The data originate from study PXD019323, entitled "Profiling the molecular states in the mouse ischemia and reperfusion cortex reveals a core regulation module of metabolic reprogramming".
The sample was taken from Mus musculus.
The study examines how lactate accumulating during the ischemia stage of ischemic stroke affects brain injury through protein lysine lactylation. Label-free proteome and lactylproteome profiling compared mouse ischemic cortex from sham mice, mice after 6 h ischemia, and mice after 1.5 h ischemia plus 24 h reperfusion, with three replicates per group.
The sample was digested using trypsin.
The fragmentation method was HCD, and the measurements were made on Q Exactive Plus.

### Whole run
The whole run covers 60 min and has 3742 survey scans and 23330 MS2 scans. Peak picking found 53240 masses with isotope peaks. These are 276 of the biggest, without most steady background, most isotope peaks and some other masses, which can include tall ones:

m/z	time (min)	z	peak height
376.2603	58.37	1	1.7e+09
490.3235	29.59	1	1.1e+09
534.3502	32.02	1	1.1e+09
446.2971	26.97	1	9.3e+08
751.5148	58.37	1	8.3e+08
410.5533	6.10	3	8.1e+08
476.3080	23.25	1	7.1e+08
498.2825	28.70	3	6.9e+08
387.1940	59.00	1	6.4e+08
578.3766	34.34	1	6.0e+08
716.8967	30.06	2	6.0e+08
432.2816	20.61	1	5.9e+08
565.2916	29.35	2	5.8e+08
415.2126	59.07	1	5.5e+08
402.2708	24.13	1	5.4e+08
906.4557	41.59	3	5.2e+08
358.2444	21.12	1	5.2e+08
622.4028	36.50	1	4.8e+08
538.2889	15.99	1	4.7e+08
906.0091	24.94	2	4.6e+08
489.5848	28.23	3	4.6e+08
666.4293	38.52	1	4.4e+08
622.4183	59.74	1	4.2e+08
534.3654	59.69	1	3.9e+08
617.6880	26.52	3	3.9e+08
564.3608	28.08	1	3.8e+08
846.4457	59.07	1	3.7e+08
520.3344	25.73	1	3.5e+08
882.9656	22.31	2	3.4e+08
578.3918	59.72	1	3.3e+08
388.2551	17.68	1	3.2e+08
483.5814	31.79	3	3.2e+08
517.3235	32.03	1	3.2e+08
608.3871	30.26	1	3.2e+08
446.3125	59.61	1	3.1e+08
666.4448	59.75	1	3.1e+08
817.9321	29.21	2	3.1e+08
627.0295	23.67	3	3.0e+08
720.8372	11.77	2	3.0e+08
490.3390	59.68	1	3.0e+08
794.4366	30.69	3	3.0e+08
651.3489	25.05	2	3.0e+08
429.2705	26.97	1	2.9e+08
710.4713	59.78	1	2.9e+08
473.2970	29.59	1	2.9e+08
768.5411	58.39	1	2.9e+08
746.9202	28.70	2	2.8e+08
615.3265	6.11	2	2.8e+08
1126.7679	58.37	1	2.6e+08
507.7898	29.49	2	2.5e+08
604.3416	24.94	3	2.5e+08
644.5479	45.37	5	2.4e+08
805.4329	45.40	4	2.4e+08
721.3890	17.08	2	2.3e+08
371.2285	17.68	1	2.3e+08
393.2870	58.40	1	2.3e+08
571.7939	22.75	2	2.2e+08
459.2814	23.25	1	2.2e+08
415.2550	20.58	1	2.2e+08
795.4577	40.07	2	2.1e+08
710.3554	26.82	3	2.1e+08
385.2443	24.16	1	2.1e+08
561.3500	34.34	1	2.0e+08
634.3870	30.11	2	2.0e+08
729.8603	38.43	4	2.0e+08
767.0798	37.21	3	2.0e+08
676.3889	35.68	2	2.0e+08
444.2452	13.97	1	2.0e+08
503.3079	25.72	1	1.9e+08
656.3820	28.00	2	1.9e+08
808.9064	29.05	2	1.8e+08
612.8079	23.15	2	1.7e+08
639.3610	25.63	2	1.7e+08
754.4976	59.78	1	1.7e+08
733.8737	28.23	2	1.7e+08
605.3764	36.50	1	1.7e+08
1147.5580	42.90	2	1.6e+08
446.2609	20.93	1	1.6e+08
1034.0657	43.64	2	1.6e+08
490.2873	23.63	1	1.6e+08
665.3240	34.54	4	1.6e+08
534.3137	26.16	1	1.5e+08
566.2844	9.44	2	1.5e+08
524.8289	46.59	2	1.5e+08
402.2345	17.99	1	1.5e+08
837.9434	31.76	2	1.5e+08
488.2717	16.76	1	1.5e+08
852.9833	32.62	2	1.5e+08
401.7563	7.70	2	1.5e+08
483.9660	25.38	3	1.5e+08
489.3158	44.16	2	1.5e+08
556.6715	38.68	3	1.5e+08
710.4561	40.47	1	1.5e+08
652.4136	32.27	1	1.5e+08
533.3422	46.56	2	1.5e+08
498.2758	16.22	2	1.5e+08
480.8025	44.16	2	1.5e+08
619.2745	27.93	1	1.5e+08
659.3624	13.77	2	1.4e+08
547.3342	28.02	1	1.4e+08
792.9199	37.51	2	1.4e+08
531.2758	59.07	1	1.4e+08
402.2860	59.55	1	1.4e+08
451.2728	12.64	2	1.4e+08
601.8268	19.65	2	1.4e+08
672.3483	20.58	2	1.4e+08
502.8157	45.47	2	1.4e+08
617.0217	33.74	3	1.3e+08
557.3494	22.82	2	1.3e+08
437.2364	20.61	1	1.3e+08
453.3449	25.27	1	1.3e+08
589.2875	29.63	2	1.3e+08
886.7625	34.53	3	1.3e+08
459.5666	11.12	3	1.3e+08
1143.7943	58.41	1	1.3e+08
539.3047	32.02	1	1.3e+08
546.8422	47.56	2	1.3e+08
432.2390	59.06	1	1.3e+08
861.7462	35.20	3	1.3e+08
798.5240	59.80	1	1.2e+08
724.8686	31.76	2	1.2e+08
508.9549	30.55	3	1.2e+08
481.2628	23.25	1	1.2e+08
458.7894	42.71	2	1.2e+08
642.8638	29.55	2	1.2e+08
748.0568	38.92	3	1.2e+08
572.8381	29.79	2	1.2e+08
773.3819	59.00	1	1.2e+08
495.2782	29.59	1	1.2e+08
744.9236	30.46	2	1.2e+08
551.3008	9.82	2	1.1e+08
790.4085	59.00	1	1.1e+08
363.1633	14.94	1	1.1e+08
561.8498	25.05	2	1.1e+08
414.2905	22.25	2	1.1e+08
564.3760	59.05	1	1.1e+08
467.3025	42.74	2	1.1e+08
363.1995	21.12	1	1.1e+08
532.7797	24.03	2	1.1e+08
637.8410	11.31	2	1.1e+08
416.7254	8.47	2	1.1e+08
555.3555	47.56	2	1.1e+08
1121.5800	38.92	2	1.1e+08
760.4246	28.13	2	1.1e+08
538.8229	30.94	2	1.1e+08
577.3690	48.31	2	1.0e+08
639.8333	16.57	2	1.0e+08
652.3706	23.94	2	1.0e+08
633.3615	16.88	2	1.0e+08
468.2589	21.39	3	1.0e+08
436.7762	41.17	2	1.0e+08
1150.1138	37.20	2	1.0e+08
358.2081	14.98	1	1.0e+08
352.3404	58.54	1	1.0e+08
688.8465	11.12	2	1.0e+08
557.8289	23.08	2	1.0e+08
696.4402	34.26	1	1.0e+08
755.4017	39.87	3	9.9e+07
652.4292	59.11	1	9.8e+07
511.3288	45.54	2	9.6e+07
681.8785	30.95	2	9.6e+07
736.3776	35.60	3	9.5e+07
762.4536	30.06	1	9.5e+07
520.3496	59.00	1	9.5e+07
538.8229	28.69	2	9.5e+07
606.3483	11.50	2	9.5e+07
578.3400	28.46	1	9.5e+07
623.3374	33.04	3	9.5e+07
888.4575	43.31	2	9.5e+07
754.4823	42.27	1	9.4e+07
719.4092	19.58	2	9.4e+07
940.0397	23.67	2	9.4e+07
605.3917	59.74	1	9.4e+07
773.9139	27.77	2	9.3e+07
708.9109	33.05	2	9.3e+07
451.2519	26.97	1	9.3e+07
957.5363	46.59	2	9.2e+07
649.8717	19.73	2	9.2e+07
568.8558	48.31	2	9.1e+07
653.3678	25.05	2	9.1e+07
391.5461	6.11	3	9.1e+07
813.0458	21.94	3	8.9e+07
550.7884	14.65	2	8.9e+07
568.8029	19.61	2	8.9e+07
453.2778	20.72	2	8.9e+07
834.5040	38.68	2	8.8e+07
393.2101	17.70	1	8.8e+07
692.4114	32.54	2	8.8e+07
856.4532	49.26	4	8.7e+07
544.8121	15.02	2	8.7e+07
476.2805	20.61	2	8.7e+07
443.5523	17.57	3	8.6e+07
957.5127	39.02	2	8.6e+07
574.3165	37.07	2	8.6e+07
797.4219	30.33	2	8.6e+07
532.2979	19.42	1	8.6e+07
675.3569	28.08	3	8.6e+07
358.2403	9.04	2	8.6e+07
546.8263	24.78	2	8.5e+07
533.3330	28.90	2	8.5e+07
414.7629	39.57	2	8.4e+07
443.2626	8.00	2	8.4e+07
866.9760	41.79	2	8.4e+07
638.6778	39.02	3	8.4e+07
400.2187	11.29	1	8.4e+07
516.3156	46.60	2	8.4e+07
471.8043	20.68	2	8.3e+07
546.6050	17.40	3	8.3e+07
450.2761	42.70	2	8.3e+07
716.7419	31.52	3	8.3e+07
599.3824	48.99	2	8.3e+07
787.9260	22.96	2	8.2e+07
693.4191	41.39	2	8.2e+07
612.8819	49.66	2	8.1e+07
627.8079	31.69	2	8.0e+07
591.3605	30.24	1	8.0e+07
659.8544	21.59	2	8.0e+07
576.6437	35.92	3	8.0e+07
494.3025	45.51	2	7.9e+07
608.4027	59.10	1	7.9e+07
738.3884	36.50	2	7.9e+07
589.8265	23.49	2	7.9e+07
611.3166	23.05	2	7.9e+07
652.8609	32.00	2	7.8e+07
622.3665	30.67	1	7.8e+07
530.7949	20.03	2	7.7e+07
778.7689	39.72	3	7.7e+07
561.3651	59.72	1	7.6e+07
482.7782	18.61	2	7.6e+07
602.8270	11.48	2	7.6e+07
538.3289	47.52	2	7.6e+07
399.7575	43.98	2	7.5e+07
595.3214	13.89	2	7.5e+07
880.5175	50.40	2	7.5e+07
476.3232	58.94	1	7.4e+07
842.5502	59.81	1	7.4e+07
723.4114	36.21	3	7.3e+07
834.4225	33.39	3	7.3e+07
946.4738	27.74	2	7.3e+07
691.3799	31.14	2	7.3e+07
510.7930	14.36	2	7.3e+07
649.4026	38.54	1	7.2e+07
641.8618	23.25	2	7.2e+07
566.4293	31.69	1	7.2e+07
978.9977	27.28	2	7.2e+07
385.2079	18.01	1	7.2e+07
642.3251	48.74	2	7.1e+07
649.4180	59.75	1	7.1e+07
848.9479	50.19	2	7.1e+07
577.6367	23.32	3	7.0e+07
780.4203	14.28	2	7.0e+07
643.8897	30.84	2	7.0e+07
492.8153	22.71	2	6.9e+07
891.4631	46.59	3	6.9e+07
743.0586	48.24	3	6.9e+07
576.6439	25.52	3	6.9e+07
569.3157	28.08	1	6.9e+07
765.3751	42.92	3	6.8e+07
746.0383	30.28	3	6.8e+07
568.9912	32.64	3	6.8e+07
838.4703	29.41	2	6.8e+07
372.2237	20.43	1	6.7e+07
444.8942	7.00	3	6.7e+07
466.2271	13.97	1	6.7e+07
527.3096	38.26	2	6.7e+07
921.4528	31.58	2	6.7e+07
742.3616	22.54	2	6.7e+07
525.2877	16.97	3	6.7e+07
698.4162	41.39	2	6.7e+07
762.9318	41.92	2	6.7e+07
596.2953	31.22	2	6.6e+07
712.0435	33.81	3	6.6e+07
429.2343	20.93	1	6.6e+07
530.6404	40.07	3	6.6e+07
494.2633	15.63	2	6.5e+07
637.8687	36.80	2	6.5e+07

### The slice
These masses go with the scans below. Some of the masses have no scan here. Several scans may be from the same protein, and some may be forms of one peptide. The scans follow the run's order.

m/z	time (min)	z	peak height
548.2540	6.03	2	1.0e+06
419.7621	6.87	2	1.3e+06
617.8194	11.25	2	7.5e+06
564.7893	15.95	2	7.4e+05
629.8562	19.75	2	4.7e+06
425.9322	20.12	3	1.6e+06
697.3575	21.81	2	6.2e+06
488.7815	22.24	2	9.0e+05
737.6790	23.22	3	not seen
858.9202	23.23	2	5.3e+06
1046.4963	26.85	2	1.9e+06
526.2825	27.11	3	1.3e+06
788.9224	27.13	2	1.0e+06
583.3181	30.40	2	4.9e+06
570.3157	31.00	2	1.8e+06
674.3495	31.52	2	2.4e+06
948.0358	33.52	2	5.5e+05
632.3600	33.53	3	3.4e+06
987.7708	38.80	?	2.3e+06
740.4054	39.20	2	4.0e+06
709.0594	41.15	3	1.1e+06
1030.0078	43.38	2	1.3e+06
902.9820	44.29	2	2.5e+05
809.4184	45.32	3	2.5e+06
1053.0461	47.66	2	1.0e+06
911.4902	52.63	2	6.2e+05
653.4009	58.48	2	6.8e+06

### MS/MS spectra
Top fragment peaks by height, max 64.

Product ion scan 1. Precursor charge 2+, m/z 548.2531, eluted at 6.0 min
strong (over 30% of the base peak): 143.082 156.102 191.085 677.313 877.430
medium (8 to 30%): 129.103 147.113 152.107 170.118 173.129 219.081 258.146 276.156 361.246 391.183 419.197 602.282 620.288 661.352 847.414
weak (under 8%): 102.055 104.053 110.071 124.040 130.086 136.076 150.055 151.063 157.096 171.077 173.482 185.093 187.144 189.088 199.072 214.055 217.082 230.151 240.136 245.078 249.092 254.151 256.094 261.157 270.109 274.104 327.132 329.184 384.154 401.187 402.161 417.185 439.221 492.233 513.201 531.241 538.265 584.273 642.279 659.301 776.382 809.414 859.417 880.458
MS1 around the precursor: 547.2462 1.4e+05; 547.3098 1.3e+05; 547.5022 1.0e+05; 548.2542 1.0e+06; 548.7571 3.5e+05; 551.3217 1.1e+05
Leading candidate: SMK(lac)GAGTDEK
Confidence: 90%
Source protein: Annexin A6 (Anxa6, P14824)
Annotated peaks:
147.113,y(1)
276.156,y(2)
391.183,y(3)
492.233,y(4)
620.288,y(6)
677.313,y(7)
877.430,y(8)
439.221,y(8)(2+)
219.081,b(2)
419.197,b(3)
129.103,y(1)-H2O
130.086,y(1)-NH3
258.146,y(2)-H2O
531.241,y(5)-H2O
602.282,y(6)-H2O
659.301,y(7)-H2O
859.417,y(8)-H2O
401.187,b(3)-H2O
191.085,a(2)
189.088,internal TD-CO
199.072,internal TD-H2O
217.082,internal TD
245.078,internal DE
256.094,internal GTD-H2O
274.104,internal GTD
329.184,internal K(lac)GA
102.055,Imm-E
104.053,Imm-M

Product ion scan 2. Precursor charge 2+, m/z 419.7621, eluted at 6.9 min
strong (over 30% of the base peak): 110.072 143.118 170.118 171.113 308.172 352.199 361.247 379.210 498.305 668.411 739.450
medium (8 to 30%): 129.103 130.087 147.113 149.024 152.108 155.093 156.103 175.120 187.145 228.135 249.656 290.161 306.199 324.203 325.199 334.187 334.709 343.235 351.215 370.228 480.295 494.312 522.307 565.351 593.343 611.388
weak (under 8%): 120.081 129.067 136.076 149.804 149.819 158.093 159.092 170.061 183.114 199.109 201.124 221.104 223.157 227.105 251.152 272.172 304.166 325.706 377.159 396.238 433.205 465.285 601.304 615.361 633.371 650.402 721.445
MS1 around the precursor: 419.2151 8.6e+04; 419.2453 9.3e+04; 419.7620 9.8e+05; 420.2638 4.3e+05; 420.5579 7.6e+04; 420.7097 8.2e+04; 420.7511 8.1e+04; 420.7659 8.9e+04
Leading candidate: VAGIHK(hib)K
Confidence: 90%
Source protein: Large ribosomal subunit protein eL13 (Rpl13, P47963)
Annotated peaks:
147.113,y(1)
361.247,y(2)
498.305,y(3)
611.388,y(4)
306.199,y(4)(2+)
668.411,y(5)
334.709,y(5)(2+)
739.450,y(6)
370.228,y(6)(2+)
171.113,b(2)
228.135,b(3)
129.103,y(1)-H2O
130.087,y(1)-NH3
343.235,y(2)-H2O
480.295,y(3)-H2O
143.118,a(2)
129.067,internal AG
223.157,internal IH-CO
251.152,internal IH
308.172,internal GIH
324.203,internal HK(hib)-CO
352.199,internal HK(hib)
379.210,internal AGIH
465.285,internal IHK(hib)
522.307,internal GIHK(hib)
110.072,Imm-H

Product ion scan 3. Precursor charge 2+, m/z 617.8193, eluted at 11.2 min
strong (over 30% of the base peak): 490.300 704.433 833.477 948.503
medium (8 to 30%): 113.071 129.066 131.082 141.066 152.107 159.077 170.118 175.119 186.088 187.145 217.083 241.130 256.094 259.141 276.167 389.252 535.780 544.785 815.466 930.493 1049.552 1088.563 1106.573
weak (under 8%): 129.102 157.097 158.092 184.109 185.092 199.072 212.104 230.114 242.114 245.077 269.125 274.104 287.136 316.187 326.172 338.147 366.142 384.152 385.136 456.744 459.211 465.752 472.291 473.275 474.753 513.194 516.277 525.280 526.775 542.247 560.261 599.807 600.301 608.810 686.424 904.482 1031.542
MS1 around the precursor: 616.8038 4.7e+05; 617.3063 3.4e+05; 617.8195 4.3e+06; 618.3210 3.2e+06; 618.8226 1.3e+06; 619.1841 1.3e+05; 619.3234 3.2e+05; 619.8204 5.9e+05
Leading candidate: GAGTDEK(hib)TLTR
Confidence: 90%
Source protein: Annexin A6 (Anxa6, P14824)
Annotated peaks:
175.119,y(1)
276.167,y(2)
389.252,y(3)
490.300,y(4)
704.433,y(5)
833.477,y(6)
948.503,y(7)
474.753,y(7)(2+)
1049.552,y(8)
525.280,y(8)(2+)
1106.573,y(9)
129.066,b(2)
186.088,b(3)
287.136,b(4)
259.141,y(2)-NH3
472.291,y(4)-H2O
473.275,y(4)-NH3
686.424,y(5)-H2O
815.466,y(6)-H2O
930.493,y(7)-H2O
465.752,y(7)-H2O(2+)
1031.542,y(8)-H2O
516.277,y(8)-H2O(2+)
1088.563,y(9)-H2O
544.785,y(9)-H2O(2+)
269.125,b(4)-H2O
384.152,b(5)-H2O
513.194,b(6)-H2O
158.092,a(3)
608.810,prec-H2O(2+)
131.082,internal GT-CO
141.066,internal GT-H2O
159.077,internal GT
199.072,internal TD-H2O
212.104,internal AGT-H2O
217.083,internal TD
230.114,internal AGT
245.077,internal DE
256.094,internal GTD-H2O
274.104,internal GTD
316.187,internal K(hib)T
459.211,internal DEK(hib)
560.261,internal TDEK(hib)

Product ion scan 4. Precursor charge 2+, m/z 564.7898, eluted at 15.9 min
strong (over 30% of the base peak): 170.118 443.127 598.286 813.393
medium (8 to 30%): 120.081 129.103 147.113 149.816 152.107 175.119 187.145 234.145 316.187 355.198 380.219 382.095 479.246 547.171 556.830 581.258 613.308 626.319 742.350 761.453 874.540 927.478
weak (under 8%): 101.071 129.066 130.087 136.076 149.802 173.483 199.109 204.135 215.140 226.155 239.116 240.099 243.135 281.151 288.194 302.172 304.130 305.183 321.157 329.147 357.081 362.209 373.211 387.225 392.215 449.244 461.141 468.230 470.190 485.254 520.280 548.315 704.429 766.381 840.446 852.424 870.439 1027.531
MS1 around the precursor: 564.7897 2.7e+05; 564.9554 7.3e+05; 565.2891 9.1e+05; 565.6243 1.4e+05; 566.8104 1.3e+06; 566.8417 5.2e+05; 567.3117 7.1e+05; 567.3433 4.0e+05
Leading candidate: TK(hib)AEQFYR
Confidence: 90%
Source protein: 2-oxoglutarate dehydrogenase-like, mitochondrial (Ogdhl, B2RXT3)
Annotated peaks:
175.119,y(1)
485.254,y(3)
613.308,y(4)
742.350,y(5)
813.393,y(6)
1027.531,y(7)
316.187,b(2)
387.225,b(3)
321.157,y(2)-NH3
468.230,y(3)-NH3
626.319,b(5)-H2O
288.194,a(2)
329.147,internal AEQ
101.071,Imm-Q
120.081,Imm-F
136.076,Imm-Y

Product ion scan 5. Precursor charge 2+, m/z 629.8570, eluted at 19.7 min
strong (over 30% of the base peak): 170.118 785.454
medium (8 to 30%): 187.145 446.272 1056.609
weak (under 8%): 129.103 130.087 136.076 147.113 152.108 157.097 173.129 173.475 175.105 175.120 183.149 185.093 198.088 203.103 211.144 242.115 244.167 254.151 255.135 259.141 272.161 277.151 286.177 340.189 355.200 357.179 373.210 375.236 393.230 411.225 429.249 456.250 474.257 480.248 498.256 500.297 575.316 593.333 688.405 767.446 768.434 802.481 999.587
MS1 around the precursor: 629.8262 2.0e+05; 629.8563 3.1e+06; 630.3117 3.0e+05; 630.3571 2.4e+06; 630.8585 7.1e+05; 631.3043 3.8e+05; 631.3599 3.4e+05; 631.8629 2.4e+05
Leading candidate: TTGK(hib)PIEASIR
Confidence: 90%
Source protein: Annexin A6 (Anxa6, P14824)
Annotated peaks:
175.120,y(1)
375.236,y(3)
446.272,y(4)
575.316,y(5)
688.405,y(6)
785.454,y(7)
393.230,y(7)(2+)
999.587,y(8)
500.297,y(8)(2+)
1056.609,y(9)
203.103,b(2)
474.257,b(4)
429.249,y(4)-NH3
767.446,y(7)-H2O
768.434,y(7)-NH3
185.093,b(2)-H2O
242.115,b(3)-H2O
456.250,b(4)-H2O
277.151,b(5)-H2O(2+)
175.105,a(2)
183.149,internal PI-CO
211.144,internal PI
244.167,internal GK(hib)-CO
272.161,internal GK(hib)
340.189,internal PIE
355.200,internal TGK(hib)-H2O
373.210,internal TGK(hib)
411.225,internal PIEA
498.256,internal PIEAS

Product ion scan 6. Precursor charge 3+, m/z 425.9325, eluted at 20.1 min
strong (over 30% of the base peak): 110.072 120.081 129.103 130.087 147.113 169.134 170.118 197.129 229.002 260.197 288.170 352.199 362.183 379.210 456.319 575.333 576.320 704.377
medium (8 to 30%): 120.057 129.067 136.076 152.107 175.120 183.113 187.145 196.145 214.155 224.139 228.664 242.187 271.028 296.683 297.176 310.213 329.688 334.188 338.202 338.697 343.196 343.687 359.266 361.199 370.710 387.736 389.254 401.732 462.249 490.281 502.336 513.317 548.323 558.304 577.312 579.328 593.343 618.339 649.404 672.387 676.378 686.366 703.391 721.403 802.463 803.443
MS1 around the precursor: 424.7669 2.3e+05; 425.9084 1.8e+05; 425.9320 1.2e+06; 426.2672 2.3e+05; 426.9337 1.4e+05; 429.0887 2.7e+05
Leading candidate: QIHK(hib)QVPVLK
Confidence: 90%
Source protein: 2-oxoglutarate dehydrogenase-like, mitochondrial (Ogdhl, B2RXT3)
Annotated peaks:
147.113,y(1)
260.197,y(2)
359.266,y(3)
456.319,y(4)
228.664,y(4)(2+)
379.210,b(3)
593.343,b(4)
297.176,b(4)(2+)
721.403,b(5)
129.103,y(1)-H2O
130.087,y(1)-NH3
242.187,y(2)-H2O
224.139,b(2)-H2O
362.183,b(3)-NH3
575.333,b(4)-H2O
576.320,b(4)-NH3
288.170,b(4)-H2O(2+)
703.391,b(5)-H2O
704.377,b(5)-NH3
352.199,b(5)-H2O(2+)
802.463,b(6)-H2O
803.443,b(6)-NH3
401.732,b(6)-H2O(2+)
214.155,a(2)
169.134,internal VP-CO
197.129,internal VP
310.213,internal PVL
343.196,internal K(hib)Q
579.328,internal HK(hib)QV
110.072,Imm-H

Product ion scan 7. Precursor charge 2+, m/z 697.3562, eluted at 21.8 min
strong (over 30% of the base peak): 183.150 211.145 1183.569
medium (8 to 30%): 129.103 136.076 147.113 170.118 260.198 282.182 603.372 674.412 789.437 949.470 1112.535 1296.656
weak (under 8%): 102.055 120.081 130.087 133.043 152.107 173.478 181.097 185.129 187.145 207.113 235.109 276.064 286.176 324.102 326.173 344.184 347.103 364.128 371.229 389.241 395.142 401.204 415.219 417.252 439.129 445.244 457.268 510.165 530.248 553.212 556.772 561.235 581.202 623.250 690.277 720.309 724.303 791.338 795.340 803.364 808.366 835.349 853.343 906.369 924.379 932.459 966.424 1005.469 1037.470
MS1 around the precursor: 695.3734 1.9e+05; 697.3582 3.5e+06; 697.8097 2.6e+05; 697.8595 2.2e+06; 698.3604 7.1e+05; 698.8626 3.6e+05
Leading candidate: PLAYC(cam)DAK(hib)EIK
Confidence: 90%
Source protein: Annexin A6 (Anxa6, P14824)
Annotated peaks:
147.113,y(1)
260.198,y(2)
389.241,y(3)
603.372,y(4)
674.412,y(5)
789.437,y(6)
949.470,y(7)
1112.535,y(8)
556.772,y(8)(2+)
1183.569,y(9)
1296.656,y(10)
211.145,b(2)
282.182,b(3)
445.244,b(4)
720.309,b(6)
791.338,b(7)
1005.469,b(8)
129.103,y(1)-H2O
130.087,y(1)-NH3
371.229,y(3)-H2O
183.150,a(2)
417.252,a(4)
185.129,internal LA
207.113,internal AY-CO
235.109,internal AY
276.064,internal C(cam)D
286.176,internal AK(hib)
324.102,internal YC(cam)
326.173,internal K(hib)E-H2O
344.184,internal K(hib)E
347.103,internal C(cam)DA
395.142,internal AYC(cam)
401.204,internal DAK(hib)
415.219,internal AK(hib)E
439.129,internal YC(cam)D
457.268,internal K(hib)EI
510.165,internal AYC(cam)D
530.248,internal DAK(hib)E
561.235,internal C(cam)DAK(hib)
102.055,Imm-E
133.043,Imm-C(cam)
136.076,Imm-Y

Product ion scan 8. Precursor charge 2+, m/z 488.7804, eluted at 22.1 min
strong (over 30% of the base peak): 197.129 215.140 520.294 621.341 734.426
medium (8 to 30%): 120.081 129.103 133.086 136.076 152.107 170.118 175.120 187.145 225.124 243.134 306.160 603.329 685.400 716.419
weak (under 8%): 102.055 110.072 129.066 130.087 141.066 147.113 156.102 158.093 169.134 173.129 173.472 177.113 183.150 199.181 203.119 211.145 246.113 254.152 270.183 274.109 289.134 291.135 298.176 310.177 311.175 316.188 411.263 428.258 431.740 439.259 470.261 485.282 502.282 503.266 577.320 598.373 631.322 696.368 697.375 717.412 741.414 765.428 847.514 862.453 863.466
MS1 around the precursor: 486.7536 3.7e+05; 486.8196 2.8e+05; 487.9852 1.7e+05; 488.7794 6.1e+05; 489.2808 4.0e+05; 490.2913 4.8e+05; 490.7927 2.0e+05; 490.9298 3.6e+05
Leading candidate: ELLTK(hib)MR
Confidence: 90%
Source protein: Iron-sulfur cluster co-chaperone protein HscB (Hscb, Q8K3A0)
Annotated peaks:
175.120,y(1)
306.160,y(2)
520.294,y(3)
621.341,y(4)
311.175,y(4)(2+)
734.426,y(5)
847.514,y(6)
243.134,b(2)
158.093,y(1)-NH3
289.134,y(2)-NH3
502.282,y(3)-H2O
503.266,y(3)-NH3
603.329,y(4)-H2O
716.419,y(5)-H2O
225.124,b(2)-H2O
439.259,b(4)-H2O
102.055,a(1)
215.140,a(2)
298.176,internal TK(hib)-H2O
316.188,internal TK(hib)

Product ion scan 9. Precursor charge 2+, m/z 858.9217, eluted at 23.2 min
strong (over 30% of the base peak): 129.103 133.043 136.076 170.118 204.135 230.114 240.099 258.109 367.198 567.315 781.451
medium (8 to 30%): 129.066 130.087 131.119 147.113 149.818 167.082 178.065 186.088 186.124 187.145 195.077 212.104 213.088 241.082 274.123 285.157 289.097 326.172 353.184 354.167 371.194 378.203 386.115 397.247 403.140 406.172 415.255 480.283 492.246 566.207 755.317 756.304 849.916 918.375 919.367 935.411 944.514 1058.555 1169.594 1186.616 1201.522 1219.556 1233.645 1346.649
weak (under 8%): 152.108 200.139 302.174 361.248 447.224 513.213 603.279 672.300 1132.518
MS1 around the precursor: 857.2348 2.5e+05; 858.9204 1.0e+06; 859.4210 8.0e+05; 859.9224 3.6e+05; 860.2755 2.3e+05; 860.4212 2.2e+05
Leading candidate: QEIC(cam)QNYK(hib)SLYGK
Confidence: 90%
Source protein: Annexin A6 (Anxa6, P14824)
Annotated peaks:
147.113,y(1)
204.135,y(2)
367.198,y(3)
480.283,y(4)
567.315,y(5)
781.451,y(6)
944.514,y(7)
1058.555,y(8)
1186.616,y(9)
1346.649,y(10)
258.109,b(2)
371.194,b(3)
129.103,y(1)-H2O
130.087,y(1)-NH3
186.124,y(2)-H2O
1169.594,y(9)-NH3
240.099,b(2)-H2O
241.082,b(2)-NH3
353.184,b(3)-H2O
354.167,b(3)-NH3
513.213,b(4)-H2O
755.317,b(6)-H2O
756.304,b(6)-NH3
918.375,b(7)-H2O
919.367,b(7)-NH3
1132.518,b(8)-H2O
1219.556,b(9)-H2O
230.114,a(2)
849.916,prec-H2O(2+)
274.123,internal IC(cam)
289.097,internal C(cam)Q
302.174,internal K(hib)S
378.203,internal YK(hib)
397.247,internal K(hib)SL-H2O
403.140,internal C(cam)QN
406.172,internal QNY
415.255,internal K(hib)SL
492.246,internal NYK(hib)
566.207,internal C(cam)QNY
133.043,Imm-C(cam)
136.076,Imm-Y

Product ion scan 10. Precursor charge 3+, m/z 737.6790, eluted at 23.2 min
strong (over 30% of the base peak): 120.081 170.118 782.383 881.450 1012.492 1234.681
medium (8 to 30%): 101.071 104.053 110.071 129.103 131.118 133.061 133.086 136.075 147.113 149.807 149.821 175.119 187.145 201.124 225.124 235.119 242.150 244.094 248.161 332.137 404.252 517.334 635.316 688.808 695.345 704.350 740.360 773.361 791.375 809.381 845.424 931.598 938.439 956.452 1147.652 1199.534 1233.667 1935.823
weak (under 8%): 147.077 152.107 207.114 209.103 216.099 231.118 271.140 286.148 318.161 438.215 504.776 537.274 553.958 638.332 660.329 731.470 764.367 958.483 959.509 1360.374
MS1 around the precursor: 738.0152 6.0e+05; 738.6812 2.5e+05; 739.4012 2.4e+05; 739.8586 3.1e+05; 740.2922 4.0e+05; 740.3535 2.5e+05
Leading candidate: HPDAK(hib)SSFDQMVSGTSFQR
Confidence: 90%
Source protein: 2-oxoglutarate dehydrogenase-like, mitochondrial (Ogdhl, B2RXT3)
Annotated peaks:
175.119,y(1)
537.274,y(4)
638.332,y(5)
695.345,y(6)
782.383,y(7)
881.450,y(8)
1012.492,y(9)
235.119,b(2)
635.316,b(5)
318.161,b(5)(2+)
809.381,b(7)
956.452,b(8)
1199.534,b(10)
286.148,y(2)-NH3
764.367,y(7)-H2O
332.137,b(3)-H2O
791.375,b(7)-H2O
938.439,b(8)-H2O
216.099,internal DQ-CO
231.118,internal MV
244.094,internal DQ
101.071,Imm-Q
104.053,Imm-M
110.071,Imm-H
120.081,Imm-F

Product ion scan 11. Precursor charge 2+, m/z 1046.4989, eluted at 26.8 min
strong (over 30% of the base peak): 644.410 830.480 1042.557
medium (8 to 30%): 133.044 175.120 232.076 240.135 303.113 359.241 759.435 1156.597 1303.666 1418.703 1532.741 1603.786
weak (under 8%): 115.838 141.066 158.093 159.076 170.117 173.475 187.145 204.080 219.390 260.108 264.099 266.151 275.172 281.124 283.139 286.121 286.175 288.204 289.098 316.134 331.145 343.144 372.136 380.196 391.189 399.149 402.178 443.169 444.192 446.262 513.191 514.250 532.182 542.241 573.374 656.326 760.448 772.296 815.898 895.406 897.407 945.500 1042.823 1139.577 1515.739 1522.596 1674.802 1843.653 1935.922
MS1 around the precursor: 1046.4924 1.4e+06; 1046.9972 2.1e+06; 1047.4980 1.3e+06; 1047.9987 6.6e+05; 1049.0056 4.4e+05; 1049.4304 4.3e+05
Leading candidate: GTVC(cam)AANDFNPDADAK(hib)ALR
Confidence: 90%
Source protein: Annexin A6 (Anxa6, P14824)
Annotated peaks:
175.120,y(1)
288.204,y(2)
359.241,y(3)
573.374,y(4)
644.410,y(5)
759.435,y(6)
830.480,y(7)
945.500,y(8)
1042.557,y(9)
1156.597,y(10)
1303.666,y(11)
1418.703,y(12)
1532.741,y(13)
1603.786,y(14)
1674.802,y(15)
159.076,b(2)
158.093,y(1)-NH3
1139.577,y(10)-NH3
141.066,b(2)-H2O
240.135,b(3)-H2O
542.241,b(6)-H2O
772.296,b(8)-NH3
204.080,internal C(cam)A-CO
232.076,internal C(cam)A
260.108,internal VC(cam)
286.175,internal AK(hib)
303.113,internal C(cam)AA
331.145,internal VC(cam)A
133.044,Imm-C(cam)

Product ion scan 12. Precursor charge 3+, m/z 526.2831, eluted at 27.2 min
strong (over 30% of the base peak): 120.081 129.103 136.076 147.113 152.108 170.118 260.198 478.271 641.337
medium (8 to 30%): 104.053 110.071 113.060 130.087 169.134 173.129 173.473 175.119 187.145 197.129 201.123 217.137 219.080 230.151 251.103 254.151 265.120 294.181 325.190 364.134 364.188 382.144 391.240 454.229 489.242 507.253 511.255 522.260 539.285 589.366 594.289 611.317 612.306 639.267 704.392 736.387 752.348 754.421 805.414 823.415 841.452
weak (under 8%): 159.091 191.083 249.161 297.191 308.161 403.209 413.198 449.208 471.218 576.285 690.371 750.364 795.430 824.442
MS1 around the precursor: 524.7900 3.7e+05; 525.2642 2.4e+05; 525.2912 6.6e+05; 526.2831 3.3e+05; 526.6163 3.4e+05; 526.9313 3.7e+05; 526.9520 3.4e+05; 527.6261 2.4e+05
Leading candidate: TKYEK(hib)SLYSMIK
Confidence: 90%
Source protein: Annexin A6 (Anxa6, P14824)
Annotated peaks:
147.113,y(1)
260.198,y(2)
391.240,y(3)
478.271,y(4)
641.337,y(5)
754.421,y(6)
841.452,y(7)
230.151,b(2)
522.260,b(4)
736.387,b(5)
129.103,y(1)-H2O
130.087,y(1)-NH3
805.414,b(6)-H2O
403.209,b(6)-H2O(2+)
364.134,internal YSM-H2O
364.188,internal SLY
382.144,internal YSM
104.053,Imm-M
136.076,Imm-Y

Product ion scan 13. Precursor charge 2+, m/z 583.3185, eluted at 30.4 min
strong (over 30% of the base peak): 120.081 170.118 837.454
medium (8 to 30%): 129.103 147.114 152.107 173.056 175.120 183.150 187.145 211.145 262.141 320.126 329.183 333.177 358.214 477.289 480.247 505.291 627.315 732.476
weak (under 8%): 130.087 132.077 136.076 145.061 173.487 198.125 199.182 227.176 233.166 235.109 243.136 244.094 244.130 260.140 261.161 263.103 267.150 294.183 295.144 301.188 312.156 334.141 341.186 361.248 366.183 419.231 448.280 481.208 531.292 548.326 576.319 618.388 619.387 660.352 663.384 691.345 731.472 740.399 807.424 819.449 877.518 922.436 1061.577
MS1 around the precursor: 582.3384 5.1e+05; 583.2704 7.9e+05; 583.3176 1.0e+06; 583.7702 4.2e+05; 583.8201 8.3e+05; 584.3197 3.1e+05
Leading candidate: NK(hib)PLFFADK
Confidence: 90%
Source protein: Annexin A6 (Anxa6, P14824)
Annotated peaks:
147.114,y(1)
262.141,y(2)
333.177,y(3)
480.247,y(4)
627.315,y(5)
740.399,y(6)
837.454,y(7)
419.231,y(7)(2+)
329.183,b(2)
129.103,y(1)-H2O
130.087,y(1)-NH3
244.130,y(2)-H2O
819.449,y(7)-H2O
312.156,b(2)-NH3
261.161,b(4)-H2O(2+)
301.188,a(2)
334.141,internal FAD
358.214,internal PLF
366.183,internal FFA
481.208,internal FFAD
576.319,internal PLFFA
691.345,internal PLFFAD
120.081,Imm-F

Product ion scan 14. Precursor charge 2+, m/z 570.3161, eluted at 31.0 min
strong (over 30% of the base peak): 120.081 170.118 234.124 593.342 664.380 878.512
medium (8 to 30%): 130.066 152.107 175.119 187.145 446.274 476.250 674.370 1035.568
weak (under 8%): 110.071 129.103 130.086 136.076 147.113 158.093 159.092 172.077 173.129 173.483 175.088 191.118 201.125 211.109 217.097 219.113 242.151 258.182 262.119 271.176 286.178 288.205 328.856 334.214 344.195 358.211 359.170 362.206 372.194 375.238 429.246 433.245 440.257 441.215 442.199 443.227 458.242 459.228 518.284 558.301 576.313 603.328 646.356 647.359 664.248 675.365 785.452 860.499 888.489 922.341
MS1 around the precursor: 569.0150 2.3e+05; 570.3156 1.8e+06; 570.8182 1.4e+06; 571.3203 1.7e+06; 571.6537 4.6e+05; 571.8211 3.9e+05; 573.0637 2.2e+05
Leading candidate: NFK(hib)AFASLR
Confidence: 90%
Source protein: Large ribosomal subunit protein eL13 (Rpl13, P47963)
Annotated peaks:
175.119,y(1)
288.205,y(2)
375.238,y(3)
446.274,y(4)
593.342,y(5)
664.380,y(6)
878.512,y(7)
262.119,b(2)
476.250,b(3)
158.093,y(1)-NH3
271.176,y(2)-NH3
358.211,y(3)-NH3
429.246,y(4)-NH3
576.313,y(5)-NH3
647.359,y(6)-NH3
860.499,y(7)-H2O
458.242,b(3)-H2O
459.228,b(3)-NH3
234.124,a(2)
173.129,internal SL-CO
191.118,internal AF-CO
201.125,internal SL
219.113,internal AF
258.182,internal K(hib)A-CO
286.178,internal K(hib)A
334.214,internal FK(hib)-CO
362.206,internal FK(hib)
433.245,internal FK(hib)A
120.081,Imm-F

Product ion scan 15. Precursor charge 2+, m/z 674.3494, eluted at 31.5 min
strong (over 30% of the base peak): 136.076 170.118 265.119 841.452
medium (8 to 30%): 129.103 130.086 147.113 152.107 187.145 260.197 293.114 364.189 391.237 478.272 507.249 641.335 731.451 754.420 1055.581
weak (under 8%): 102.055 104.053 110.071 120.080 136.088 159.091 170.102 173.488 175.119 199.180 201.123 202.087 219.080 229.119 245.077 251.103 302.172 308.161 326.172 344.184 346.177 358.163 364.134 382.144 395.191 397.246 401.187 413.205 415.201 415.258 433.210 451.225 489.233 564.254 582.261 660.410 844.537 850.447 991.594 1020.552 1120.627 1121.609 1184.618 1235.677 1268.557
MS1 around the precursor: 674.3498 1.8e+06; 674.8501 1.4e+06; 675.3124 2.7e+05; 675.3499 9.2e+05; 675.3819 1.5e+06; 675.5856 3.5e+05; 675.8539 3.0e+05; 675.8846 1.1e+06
Relative to scan 12, the neutral mass is about 229.14 Da lighter. The peaks in common include that scan's y(1), y(2), y(3), y(4), y(5), y(6) and y(7). Moved by the same mass: that scan's b(4) to 293.114 (b(2) here), b(5) to 507.249 (b(3) here).
Leading candidate: YEK(hib)SLYSMIK
Confidence: 90%
Source protein: Annexin A6 (Anxa6, P14824)
Annotated peaks:
147.113,y(1)
260.197,y(2)
391.237,y(3)
478.272,y(4)
641.335,y(5)
754.420,y(6)
841.452,y(7)
1055.581,y(8)
1184.618,y(9)
293.114,b(2)
507.249,b(3)
129.103,y(1)-H2O
130.086,y(1)-NH3
489.233,b(3)-H2O
265.119,a(2)
201.123,internal SL
219.080,internal SM
251.103,internal YS
302.172,internal K(hib)S
326.172,internal EK(hib)-H2O
344.184,internal EK(hib)
346.177,internal SLY-H2O
364.134,internal YSM-H2O
364.189,internal SLY
382.144,internal YSM
397.246,internal K(hib)SL-H2O
415.258,internal K(hib)SL
102.055,Imm-E
104.053,Imm-M
136.076,Imm-Y

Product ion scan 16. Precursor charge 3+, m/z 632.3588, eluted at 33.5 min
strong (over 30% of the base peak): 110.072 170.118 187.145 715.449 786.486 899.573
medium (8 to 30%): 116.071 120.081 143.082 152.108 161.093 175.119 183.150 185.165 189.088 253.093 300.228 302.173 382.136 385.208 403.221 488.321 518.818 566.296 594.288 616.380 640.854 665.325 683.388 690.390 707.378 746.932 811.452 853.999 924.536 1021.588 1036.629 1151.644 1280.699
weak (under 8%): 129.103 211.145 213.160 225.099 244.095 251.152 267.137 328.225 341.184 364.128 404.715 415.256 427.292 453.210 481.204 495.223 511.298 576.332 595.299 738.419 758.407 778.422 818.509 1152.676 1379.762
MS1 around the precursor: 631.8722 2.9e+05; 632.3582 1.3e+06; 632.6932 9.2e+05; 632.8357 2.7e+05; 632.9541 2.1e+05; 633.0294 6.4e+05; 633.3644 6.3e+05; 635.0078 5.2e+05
Leading candidate: TSK(hib)LVEDHLAVQSLIR
Confidence: 90%
Source protein: 2-oxoglutarate dehydrogenase-like, mitochondrial (Ogdhl, B2RXT3)
Annotated peaks:
175.119,y(1)
488.321,y(4)
616.380,y(5)
715.449,y(6)
786.486,y(7)
899.573,y(8)
1036.629,y(9)
518.818,y(9)(2+)
576.332,y(10)(2+)
1280.699,y(11)
640.854,y(11)(2+)
1379.762,y(12)
690.390,y(12)(2+)
746.932,y(13)(2+)
853.999,y(14)(2+)
189.088,b(2)
403.221,b(3)
738.419,y(13)-NH3(2+)
385.208,b(3)-H2O
161.093,a(2)
185.165,internal LV-CO
213.160,internal LV
225.099,internal DH-CO
251.152,internal HL
253.093,internal DH
300.228,internal K(hib)L-CO
302.173,internal SK(hib)
328.225,internal K(hib)L
364.128,internal EDH-H2O
382.136,internal EDH
415.256,internal SK(hib)L
427.292,internal K(hib)LV
481.204,internal VEDH
495.223,internal EDHL
110.072,Imm-H

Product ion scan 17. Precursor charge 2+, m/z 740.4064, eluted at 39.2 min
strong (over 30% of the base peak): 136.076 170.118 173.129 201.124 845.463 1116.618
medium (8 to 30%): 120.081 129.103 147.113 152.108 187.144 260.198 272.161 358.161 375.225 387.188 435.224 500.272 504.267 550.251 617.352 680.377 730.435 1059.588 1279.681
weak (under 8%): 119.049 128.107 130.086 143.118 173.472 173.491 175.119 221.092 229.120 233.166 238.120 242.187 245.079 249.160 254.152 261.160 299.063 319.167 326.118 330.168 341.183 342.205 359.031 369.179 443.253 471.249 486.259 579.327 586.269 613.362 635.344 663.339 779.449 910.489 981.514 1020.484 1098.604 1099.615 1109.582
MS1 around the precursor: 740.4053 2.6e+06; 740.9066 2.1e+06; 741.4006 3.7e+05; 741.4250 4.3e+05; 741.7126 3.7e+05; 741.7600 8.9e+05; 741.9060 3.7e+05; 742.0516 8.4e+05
Leading candidate: SLYGK(hib)DLIEDLK
Confidence: 90%
Source protein: Annexin A6 (Anxa6, P14824)
Annotated peaks:
147.113,y(1)
260.198,y(2)
375.225,y(3)
504.267,y(4)
617.352,y(5)
730.435,y(6)
845.463,y(7)
1059.588,y(8)
1116.618,y(9)
1279.681,y(10)
201.124,b(2)
635.344,b(5)
129.103,y(1)-H2O
130.086,y(1)-NH3
242.187,y(2)-H2O
486.259,y(4)-H2O
1098.604,y(9)-H2O
173.129,a(2)
221.092,internal YG
229.120,internal DL
245.079,internal ED
272.161,internal GK(hib)
330.168,internal K(hib)D
342.205,internal DLI
358.161,internal IED
387.188,internal GK(hib)D
435.224,internal YGK(hib)
443.253,internal K(hib)DL
471.249,internal DLIE
500.272,internal GK(hib)DL
550.251,internal YGK(hib)D
136.076,Imm-Y
1099.615,y(9)-H2O M+1

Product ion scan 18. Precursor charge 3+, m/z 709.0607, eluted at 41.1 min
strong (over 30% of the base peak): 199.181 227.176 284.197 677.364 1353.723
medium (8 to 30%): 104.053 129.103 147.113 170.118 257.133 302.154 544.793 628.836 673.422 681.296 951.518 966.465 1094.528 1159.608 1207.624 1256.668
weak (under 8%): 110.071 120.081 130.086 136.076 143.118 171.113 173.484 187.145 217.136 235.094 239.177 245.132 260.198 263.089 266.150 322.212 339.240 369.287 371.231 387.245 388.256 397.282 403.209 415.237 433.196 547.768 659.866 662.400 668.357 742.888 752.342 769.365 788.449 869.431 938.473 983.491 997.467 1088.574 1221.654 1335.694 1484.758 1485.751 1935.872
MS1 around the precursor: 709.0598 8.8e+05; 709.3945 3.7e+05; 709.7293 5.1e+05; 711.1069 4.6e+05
Leading candidate: LILGLMMPPAHYDAK(hib)QLK
Confidence: 90%
Source protein: Annexin A6 (Anxa6, P14824)
Annotated peaks:
147.113,y(1)
260.198,y(2)
388.256,y(3)
673.422,y(5)
788.449,y(6)
951.518,y(7)
1088.574,y(8)
544.793,y(8)(2+)
1159.608,y(9)
1256.668,y(10)
628.836,y(10)(2+)
1353.723,y(11)
677.364,y(11)(2+)
1484.758,y(12)
742.888,y(12)(2+)
227.176,b(2)
397.282,b(4)
129.103,y(1)-H2O
130.086,y(1)-NH3
371.231,y(3)-NH3
668.357,y(11)-H2O(2+)
199.181,a(2)
369.287,a(4)
143.118,internal LG-CO
171.113,internal LG
217.136,internal LM-CO
235.094,internal MM-CO
245.132,internal LM
263.089,internal MM
266.150,internal PPA
284.197,internal ILG
302.154,internal GLM
403.209,internal PPAH
415.237,internal LGLM
433.196,internal GLMM
681.296,internal PPAHYD
104.053,Imm-M
110.071,Imm-H
136.076,Imm-Y
1485.751,y(12) M+1

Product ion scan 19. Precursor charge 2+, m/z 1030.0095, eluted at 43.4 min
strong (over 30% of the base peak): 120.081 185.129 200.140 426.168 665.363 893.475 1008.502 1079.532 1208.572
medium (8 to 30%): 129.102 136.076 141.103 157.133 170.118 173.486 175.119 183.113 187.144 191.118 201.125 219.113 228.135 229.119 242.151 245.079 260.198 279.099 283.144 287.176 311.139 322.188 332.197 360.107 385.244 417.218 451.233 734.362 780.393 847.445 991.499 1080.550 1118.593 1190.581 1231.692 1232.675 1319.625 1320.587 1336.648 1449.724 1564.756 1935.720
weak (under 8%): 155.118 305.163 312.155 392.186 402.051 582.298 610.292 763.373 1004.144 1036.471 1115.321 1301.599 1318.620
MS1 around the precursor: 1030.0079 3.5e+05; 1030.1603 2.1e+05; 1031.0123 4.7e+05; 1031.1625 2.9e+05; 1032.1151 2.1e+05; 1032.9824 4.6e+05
Leading candidate: LAFYDLQEADLDK(hib)EFR
Confidence: 90%
Source protein: 2-oxoglutarate dehydrogenase-like, mitochondrial (Ogdhl, B2RXT3)
Annotated peaks:
175.119,y(1)
322.188,y(2)
451.233,y(3)
665.363,y(4)
780.393,y(5)
893.475,y(6)
1008.502,y(7)
1079.532,y(8)
1208.572,y(9)
1336.648,y(10)
1449.724,y(11)
1564.756,y(12)
185.129,b(2)
332.197,b(3)
610.292,b(5)
305.163,y(2)-NH3
763.373,y(5)-NH3
1190.581,y(9)-H2O
1318.620,y(10)-H2O
1319.625,y(10)-NH3
157.133,a(2)
582.298,a(5)
191.118,internal AF-CO
201.125,internal DL-CO
219.113,internal AF
229.119,internal DL
242.151,internal LQ
279.099,internal YD
283.144,internal FY-CO
311.139,internal FY
392.186,internal YDL
426.168,internal FYD
120.081,Imm-F
136.076,Imm-Y

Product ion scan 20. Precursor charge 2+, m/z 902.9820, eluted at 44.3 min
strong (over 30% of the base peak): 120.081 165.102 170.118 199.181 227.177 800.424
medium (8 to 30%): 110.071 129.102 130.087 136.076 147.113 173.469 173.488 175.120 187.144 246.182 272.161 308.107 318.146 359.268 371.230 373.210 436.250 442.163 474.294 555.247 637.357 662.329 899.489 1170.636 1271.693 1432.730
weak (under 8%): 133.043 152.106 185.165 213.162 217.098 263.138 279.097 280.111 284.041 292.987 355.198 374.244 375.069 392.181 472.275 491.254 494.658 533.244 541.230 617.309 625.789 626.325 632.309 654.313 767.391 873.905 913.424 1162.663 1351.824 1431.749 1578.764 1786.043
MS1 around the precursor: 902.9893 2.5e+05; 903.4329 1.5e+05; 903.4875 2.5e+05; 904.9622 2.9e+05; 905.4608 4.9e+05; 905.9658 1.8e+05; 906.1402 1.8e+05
Leading candidate: LIFC(cam)TGK(hib)VYYDLVK
Confidence: 90%
Source protein: 2-oxoglutarate dehydrogenase-like, mitochondrial (Ogdhl, B2RXT3)
Annotated peaks:
147.113,y(1)
246.182,y(2)
359.268,y(3)
474.294,y(4)
637.357,y(5)
800.424,y(6)
899.489,y(7)
1170.636,y(9)
1271.693,y(10)
227.177,b(2)
374.244,b(3)
129.102,y(1)-H2O
130.087,y(1)-NH3
617.309,b(5)-H2O
199.181,a(2)
263.138,internal VY
272.161,internal GK(hib)
279.097,internal YD
280.111,internal FC(cam)-CO
308.107,internal FC(cam)
355.198,internal TGK(hib)-H2O
371.230,internal GK(hib)V
373.210,internal TGK(hib)
392.181,internal YDL
442.163,internal YYD
472.275,internal TGK(hib)V
491.254,internal YDLV
541.230,internal VYYD
555.247,internal YYDL
120.081,Imm-F
133.043,Imm-C(cam)
136.076,Imm-Y

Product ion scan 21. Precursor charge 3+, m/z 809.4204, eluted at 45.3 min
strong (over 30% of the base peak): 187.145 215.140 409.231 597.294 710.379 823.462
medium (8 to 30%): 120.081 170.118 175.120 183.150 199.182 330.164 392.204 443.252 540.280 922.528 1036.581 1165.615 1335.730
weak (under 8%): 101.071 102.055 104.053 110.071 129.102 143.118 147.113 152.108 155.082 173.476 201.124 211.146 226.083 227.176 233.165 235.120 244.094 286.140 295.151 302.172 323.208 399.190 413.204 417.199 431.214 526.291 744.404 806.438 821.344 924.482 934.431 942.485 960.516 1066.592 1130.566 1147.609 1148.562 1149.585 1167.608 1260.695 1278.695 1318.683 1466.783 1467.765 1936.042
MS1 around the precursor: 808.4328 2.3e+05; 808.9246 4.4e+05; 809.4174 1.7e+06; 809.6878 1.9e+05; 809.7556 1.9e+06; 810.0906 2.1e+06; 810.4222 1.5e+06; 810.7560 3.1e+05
Leading candidate: TIIDK(hib)SSEMGIENVILGMPHR
Confidence: 90%
Source protein: 2-oxoglutarate dehydrogenase-like, mitochondrial (Ogdhl, B2RXT3)
Annotated peaks:
175.120,y(1)
409.231,y(3)
540.280,y(4)
597.294,y(5)
710.379,y(6)
823.462,y(7)
922.528,y(8)
1036.581,y(9)
1165.615,y(10)
1278.695,y(11)
1335.730,y(12)
1466.783,y(13)
215.140,b(2)
443.252,b(4)
744.404,b(6)
1148.562,b(10)
295.151,y(2)-NH3
392.204,y(3)-NH3
806.438,y(7)-NH3
1147.609,y(10)-H2O
1260.695,y(11)-H2O
1318.683,y(12)-NH3
942.485,b(8)-H2O
187.145,a(2)
199.182,internal II-CO
226.083,internal EN-H2O
227.176,internal II
235.120,internal PH
244.094,internal EN
302.172,internal K(hib)S
330.164,internal DK(hib)
399.190,internal DK(hib)S-H2O
417.199,internal DK(hib)S
102.055,Imm-E
104.053,Imm-M
110.071,Imm-H

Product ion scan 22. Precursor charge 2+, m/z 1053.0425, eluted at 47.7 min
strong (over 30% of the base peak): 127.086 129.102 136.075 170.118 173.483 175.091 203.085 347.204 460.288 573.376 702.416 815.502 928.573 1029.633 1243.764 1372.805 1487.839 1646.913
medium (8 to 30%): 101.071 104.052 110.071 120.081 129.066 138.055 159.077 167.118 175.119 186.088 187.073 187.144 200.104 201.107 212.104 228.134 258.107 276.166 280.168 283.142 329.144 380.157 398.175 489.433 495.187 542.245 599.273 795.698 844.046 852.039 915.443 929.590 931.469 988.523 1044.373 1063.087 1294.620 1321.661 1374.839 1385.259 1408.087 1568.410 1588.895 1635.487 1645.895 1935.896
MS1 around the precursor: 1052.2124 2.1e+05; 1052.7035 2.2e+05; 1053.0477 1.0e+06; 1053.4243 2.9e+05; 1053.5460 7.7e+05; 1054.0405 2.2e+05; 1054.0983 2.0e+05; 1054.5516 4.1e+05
Leading candidate: AMEGAGTDEK(hib)TLIEILATR
Confidence: 90%
Source protein: Annexin A6 (Anxa6, P14824)
Annotated peaks:
175.119,y(1)
276.166,y(2)
347.204,y(3)
460.288,y(4)
573.376,y(5)
702.416,y(6)
815.502,y(7)
928.573,y(8)
1029.633,y(9)
1243.764,y(10)
1372.805,y(11)
1487.839,y(12)
1588.895,y(13)
1645.895,y(14)
203.085,b(2)
175.091,a(2)
101.071,internal GA-CO
129.066,internal GA
159.077,internal GT
186.088,internal GAG
187.073,internal EG
258.107,internal EGA
104.052,Imm-M

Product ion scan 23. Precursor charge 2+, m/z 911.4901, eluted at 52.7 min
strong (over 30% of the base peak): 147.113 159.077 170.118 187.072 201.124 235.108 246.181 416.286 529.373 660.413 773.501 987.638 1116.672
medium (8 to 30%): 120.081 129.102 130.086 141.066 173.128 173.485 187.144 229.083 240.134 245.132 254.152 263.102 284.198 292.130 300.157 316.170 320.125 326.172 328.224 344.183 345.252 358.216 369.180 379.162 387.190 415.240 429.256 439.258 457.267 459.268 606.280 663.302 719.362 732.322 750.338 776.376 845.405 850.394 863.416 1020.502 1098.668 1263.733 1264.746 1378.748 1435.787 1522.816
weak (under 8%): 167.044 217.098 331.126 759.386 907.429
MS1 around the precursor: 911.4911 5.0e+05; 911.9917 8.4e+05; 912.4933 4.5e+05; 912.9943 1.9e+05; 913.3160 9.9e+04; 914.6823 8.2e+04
Leading candidate: GELSGDFEK(hib)LMLAVVK
Confidence: 90%
Source protein: Annexin A6 (Anxa6, P14824)
Annotated peaks:
147.113,y(1)
246.181,y(2)
345.252,y(3)
416.286,y(4)
529.373,y(5)
660.413,y(6)
773.501,y(7)
987.638,y(8)
1116.672,y(9)
1263.733,y(10)
1378.748,y(11)
1435.787,y(12)
1522.816,y(13)
187.072,b(2)
300.157,b(3)
387.190,b(4)
129.102,y(1)-H2O
130.086,y(1)-NH3
328.224,y(3)-NH3
1098.668,y(9)-H2O
369.180,b(4)-H2O
159.077,a(2)
173.128,internal LS-CO
201.124,internal LS
235.108,internal DF-CO
245.132,internal LM
263.102,internal DF
284.198,internal LAV
316.170,internal MLA
320.125,internal GDF
326.172,internal EK(hib)-H2O
344.183,internal EK(hib)
358.216,internal LML
415.240,internal MLAV
429.256,internal LMLA
439.258,internal EK(hib)L-H2O
457.267,internal EK(hib)L
459.268,internal K(hib)LM
606.280,internal DFEK(hib)
120.081,Imm-F
1264.746,y(10) M+1

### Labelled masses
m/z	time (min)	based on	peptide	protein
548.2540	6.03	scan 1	SMK(lac)GAGTDEK	Anxa6
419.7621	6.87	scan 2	VAGIHK(hib)K	Rpl13
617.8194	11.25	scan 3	GAGTDEK(hib)TLTR	Anxa6
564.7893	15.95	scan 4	TK(hib)AEQFYR	Ogdhl
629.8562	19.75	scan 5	TTGK(hib)PIEASIR	Anxa6
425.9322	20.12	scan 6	QIHK(hib)QVPVLK	Ogdhl
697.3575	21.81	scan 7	PLAYC(cam)DAK(hib)EIK	Anxa6
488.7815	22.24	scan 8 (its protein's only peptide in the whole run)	ELLTK(hib)MR	Hscb (rests on one peptide)
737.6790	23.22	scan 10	HPDAK(hib)SSFDQMVSGTSFQR	Ogdhl
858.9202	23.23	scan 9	QEIC(cam)QNYK(hib)SLYGK	Anxa6
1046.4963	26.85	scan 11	GTVC(cam)AANDFNPDADAK(hib)ALR	Anxa6
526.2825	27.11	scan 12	TKYEK(hib)SLYSMIK	Anxa6
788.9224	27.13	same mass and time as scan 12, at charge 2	TKYEK(hib)SLYSMIK	Anxa6
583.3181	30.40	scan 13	NK(hib)PLFFADK	Anxa6
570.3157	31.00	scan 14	NFK(hib)AFASLR	Rpl13
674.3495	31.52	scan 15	YEK(hib)SLYSMIK	Anxa6
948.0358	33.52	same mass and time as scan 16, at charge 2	TSK(hib)LVEDHLAVQSLIR	Ogdhl
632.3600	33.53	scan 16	TSK(hib)LVEDHLAVQSLIR	Ogdhl
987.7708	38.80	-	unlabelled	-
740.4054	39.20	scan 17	SLYGK(hib)DLIEDLK	Anxa6
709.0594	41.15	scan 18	LILGLMMPPAHYDAK(hib)QLK	Anxa6
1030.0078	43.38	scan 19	LAFYDLQEADLDK(hib)EFR	Ogdhl
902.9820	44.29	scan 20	LIFC(cam)TGK(hib)VYYDLVK	Ogdhl
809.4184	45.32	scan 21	TIIDK(hib)SSEMGIENVILGMPHR	Ogdhl
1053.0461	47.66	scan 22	AMEGAGTDEK(hib)TLIEILATR	Anxa6
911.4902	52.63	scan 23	GELSGDFEK(hib)LMLAVVK	Anxa6
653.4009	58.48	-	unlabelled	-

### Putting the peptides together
- Scans 1, 3, 5, 7, 9, 11, 12, 13, 15, 17, 18, 22 and 23: 13 peptides of Annexin A6 (Anxa6, P14824). These scans cover residues 56-75, 92-102, 221-247, 295-306, 355-373, 428-445, 447-465, 599-607 and 611-624 of its 673 residues.
- Scans 2 and 14: 2 peptides of Large ribosomal subunit protein eL13 (Rpl13, P47963). These scans cover residues 83-89 and 175-183 of its 211 residues.
- Scans 4, 6, 10, 16, 19, 20 and 21: 7 peptides of 2-oxoglutarate dehydrogenase-like, mitochondrial (Ogdhl, B2RXT3). These scans cover residues 107-122, 159-174, 279-299, 375-382, 516-525, 851-869 and 887-900 of its 1010 residues.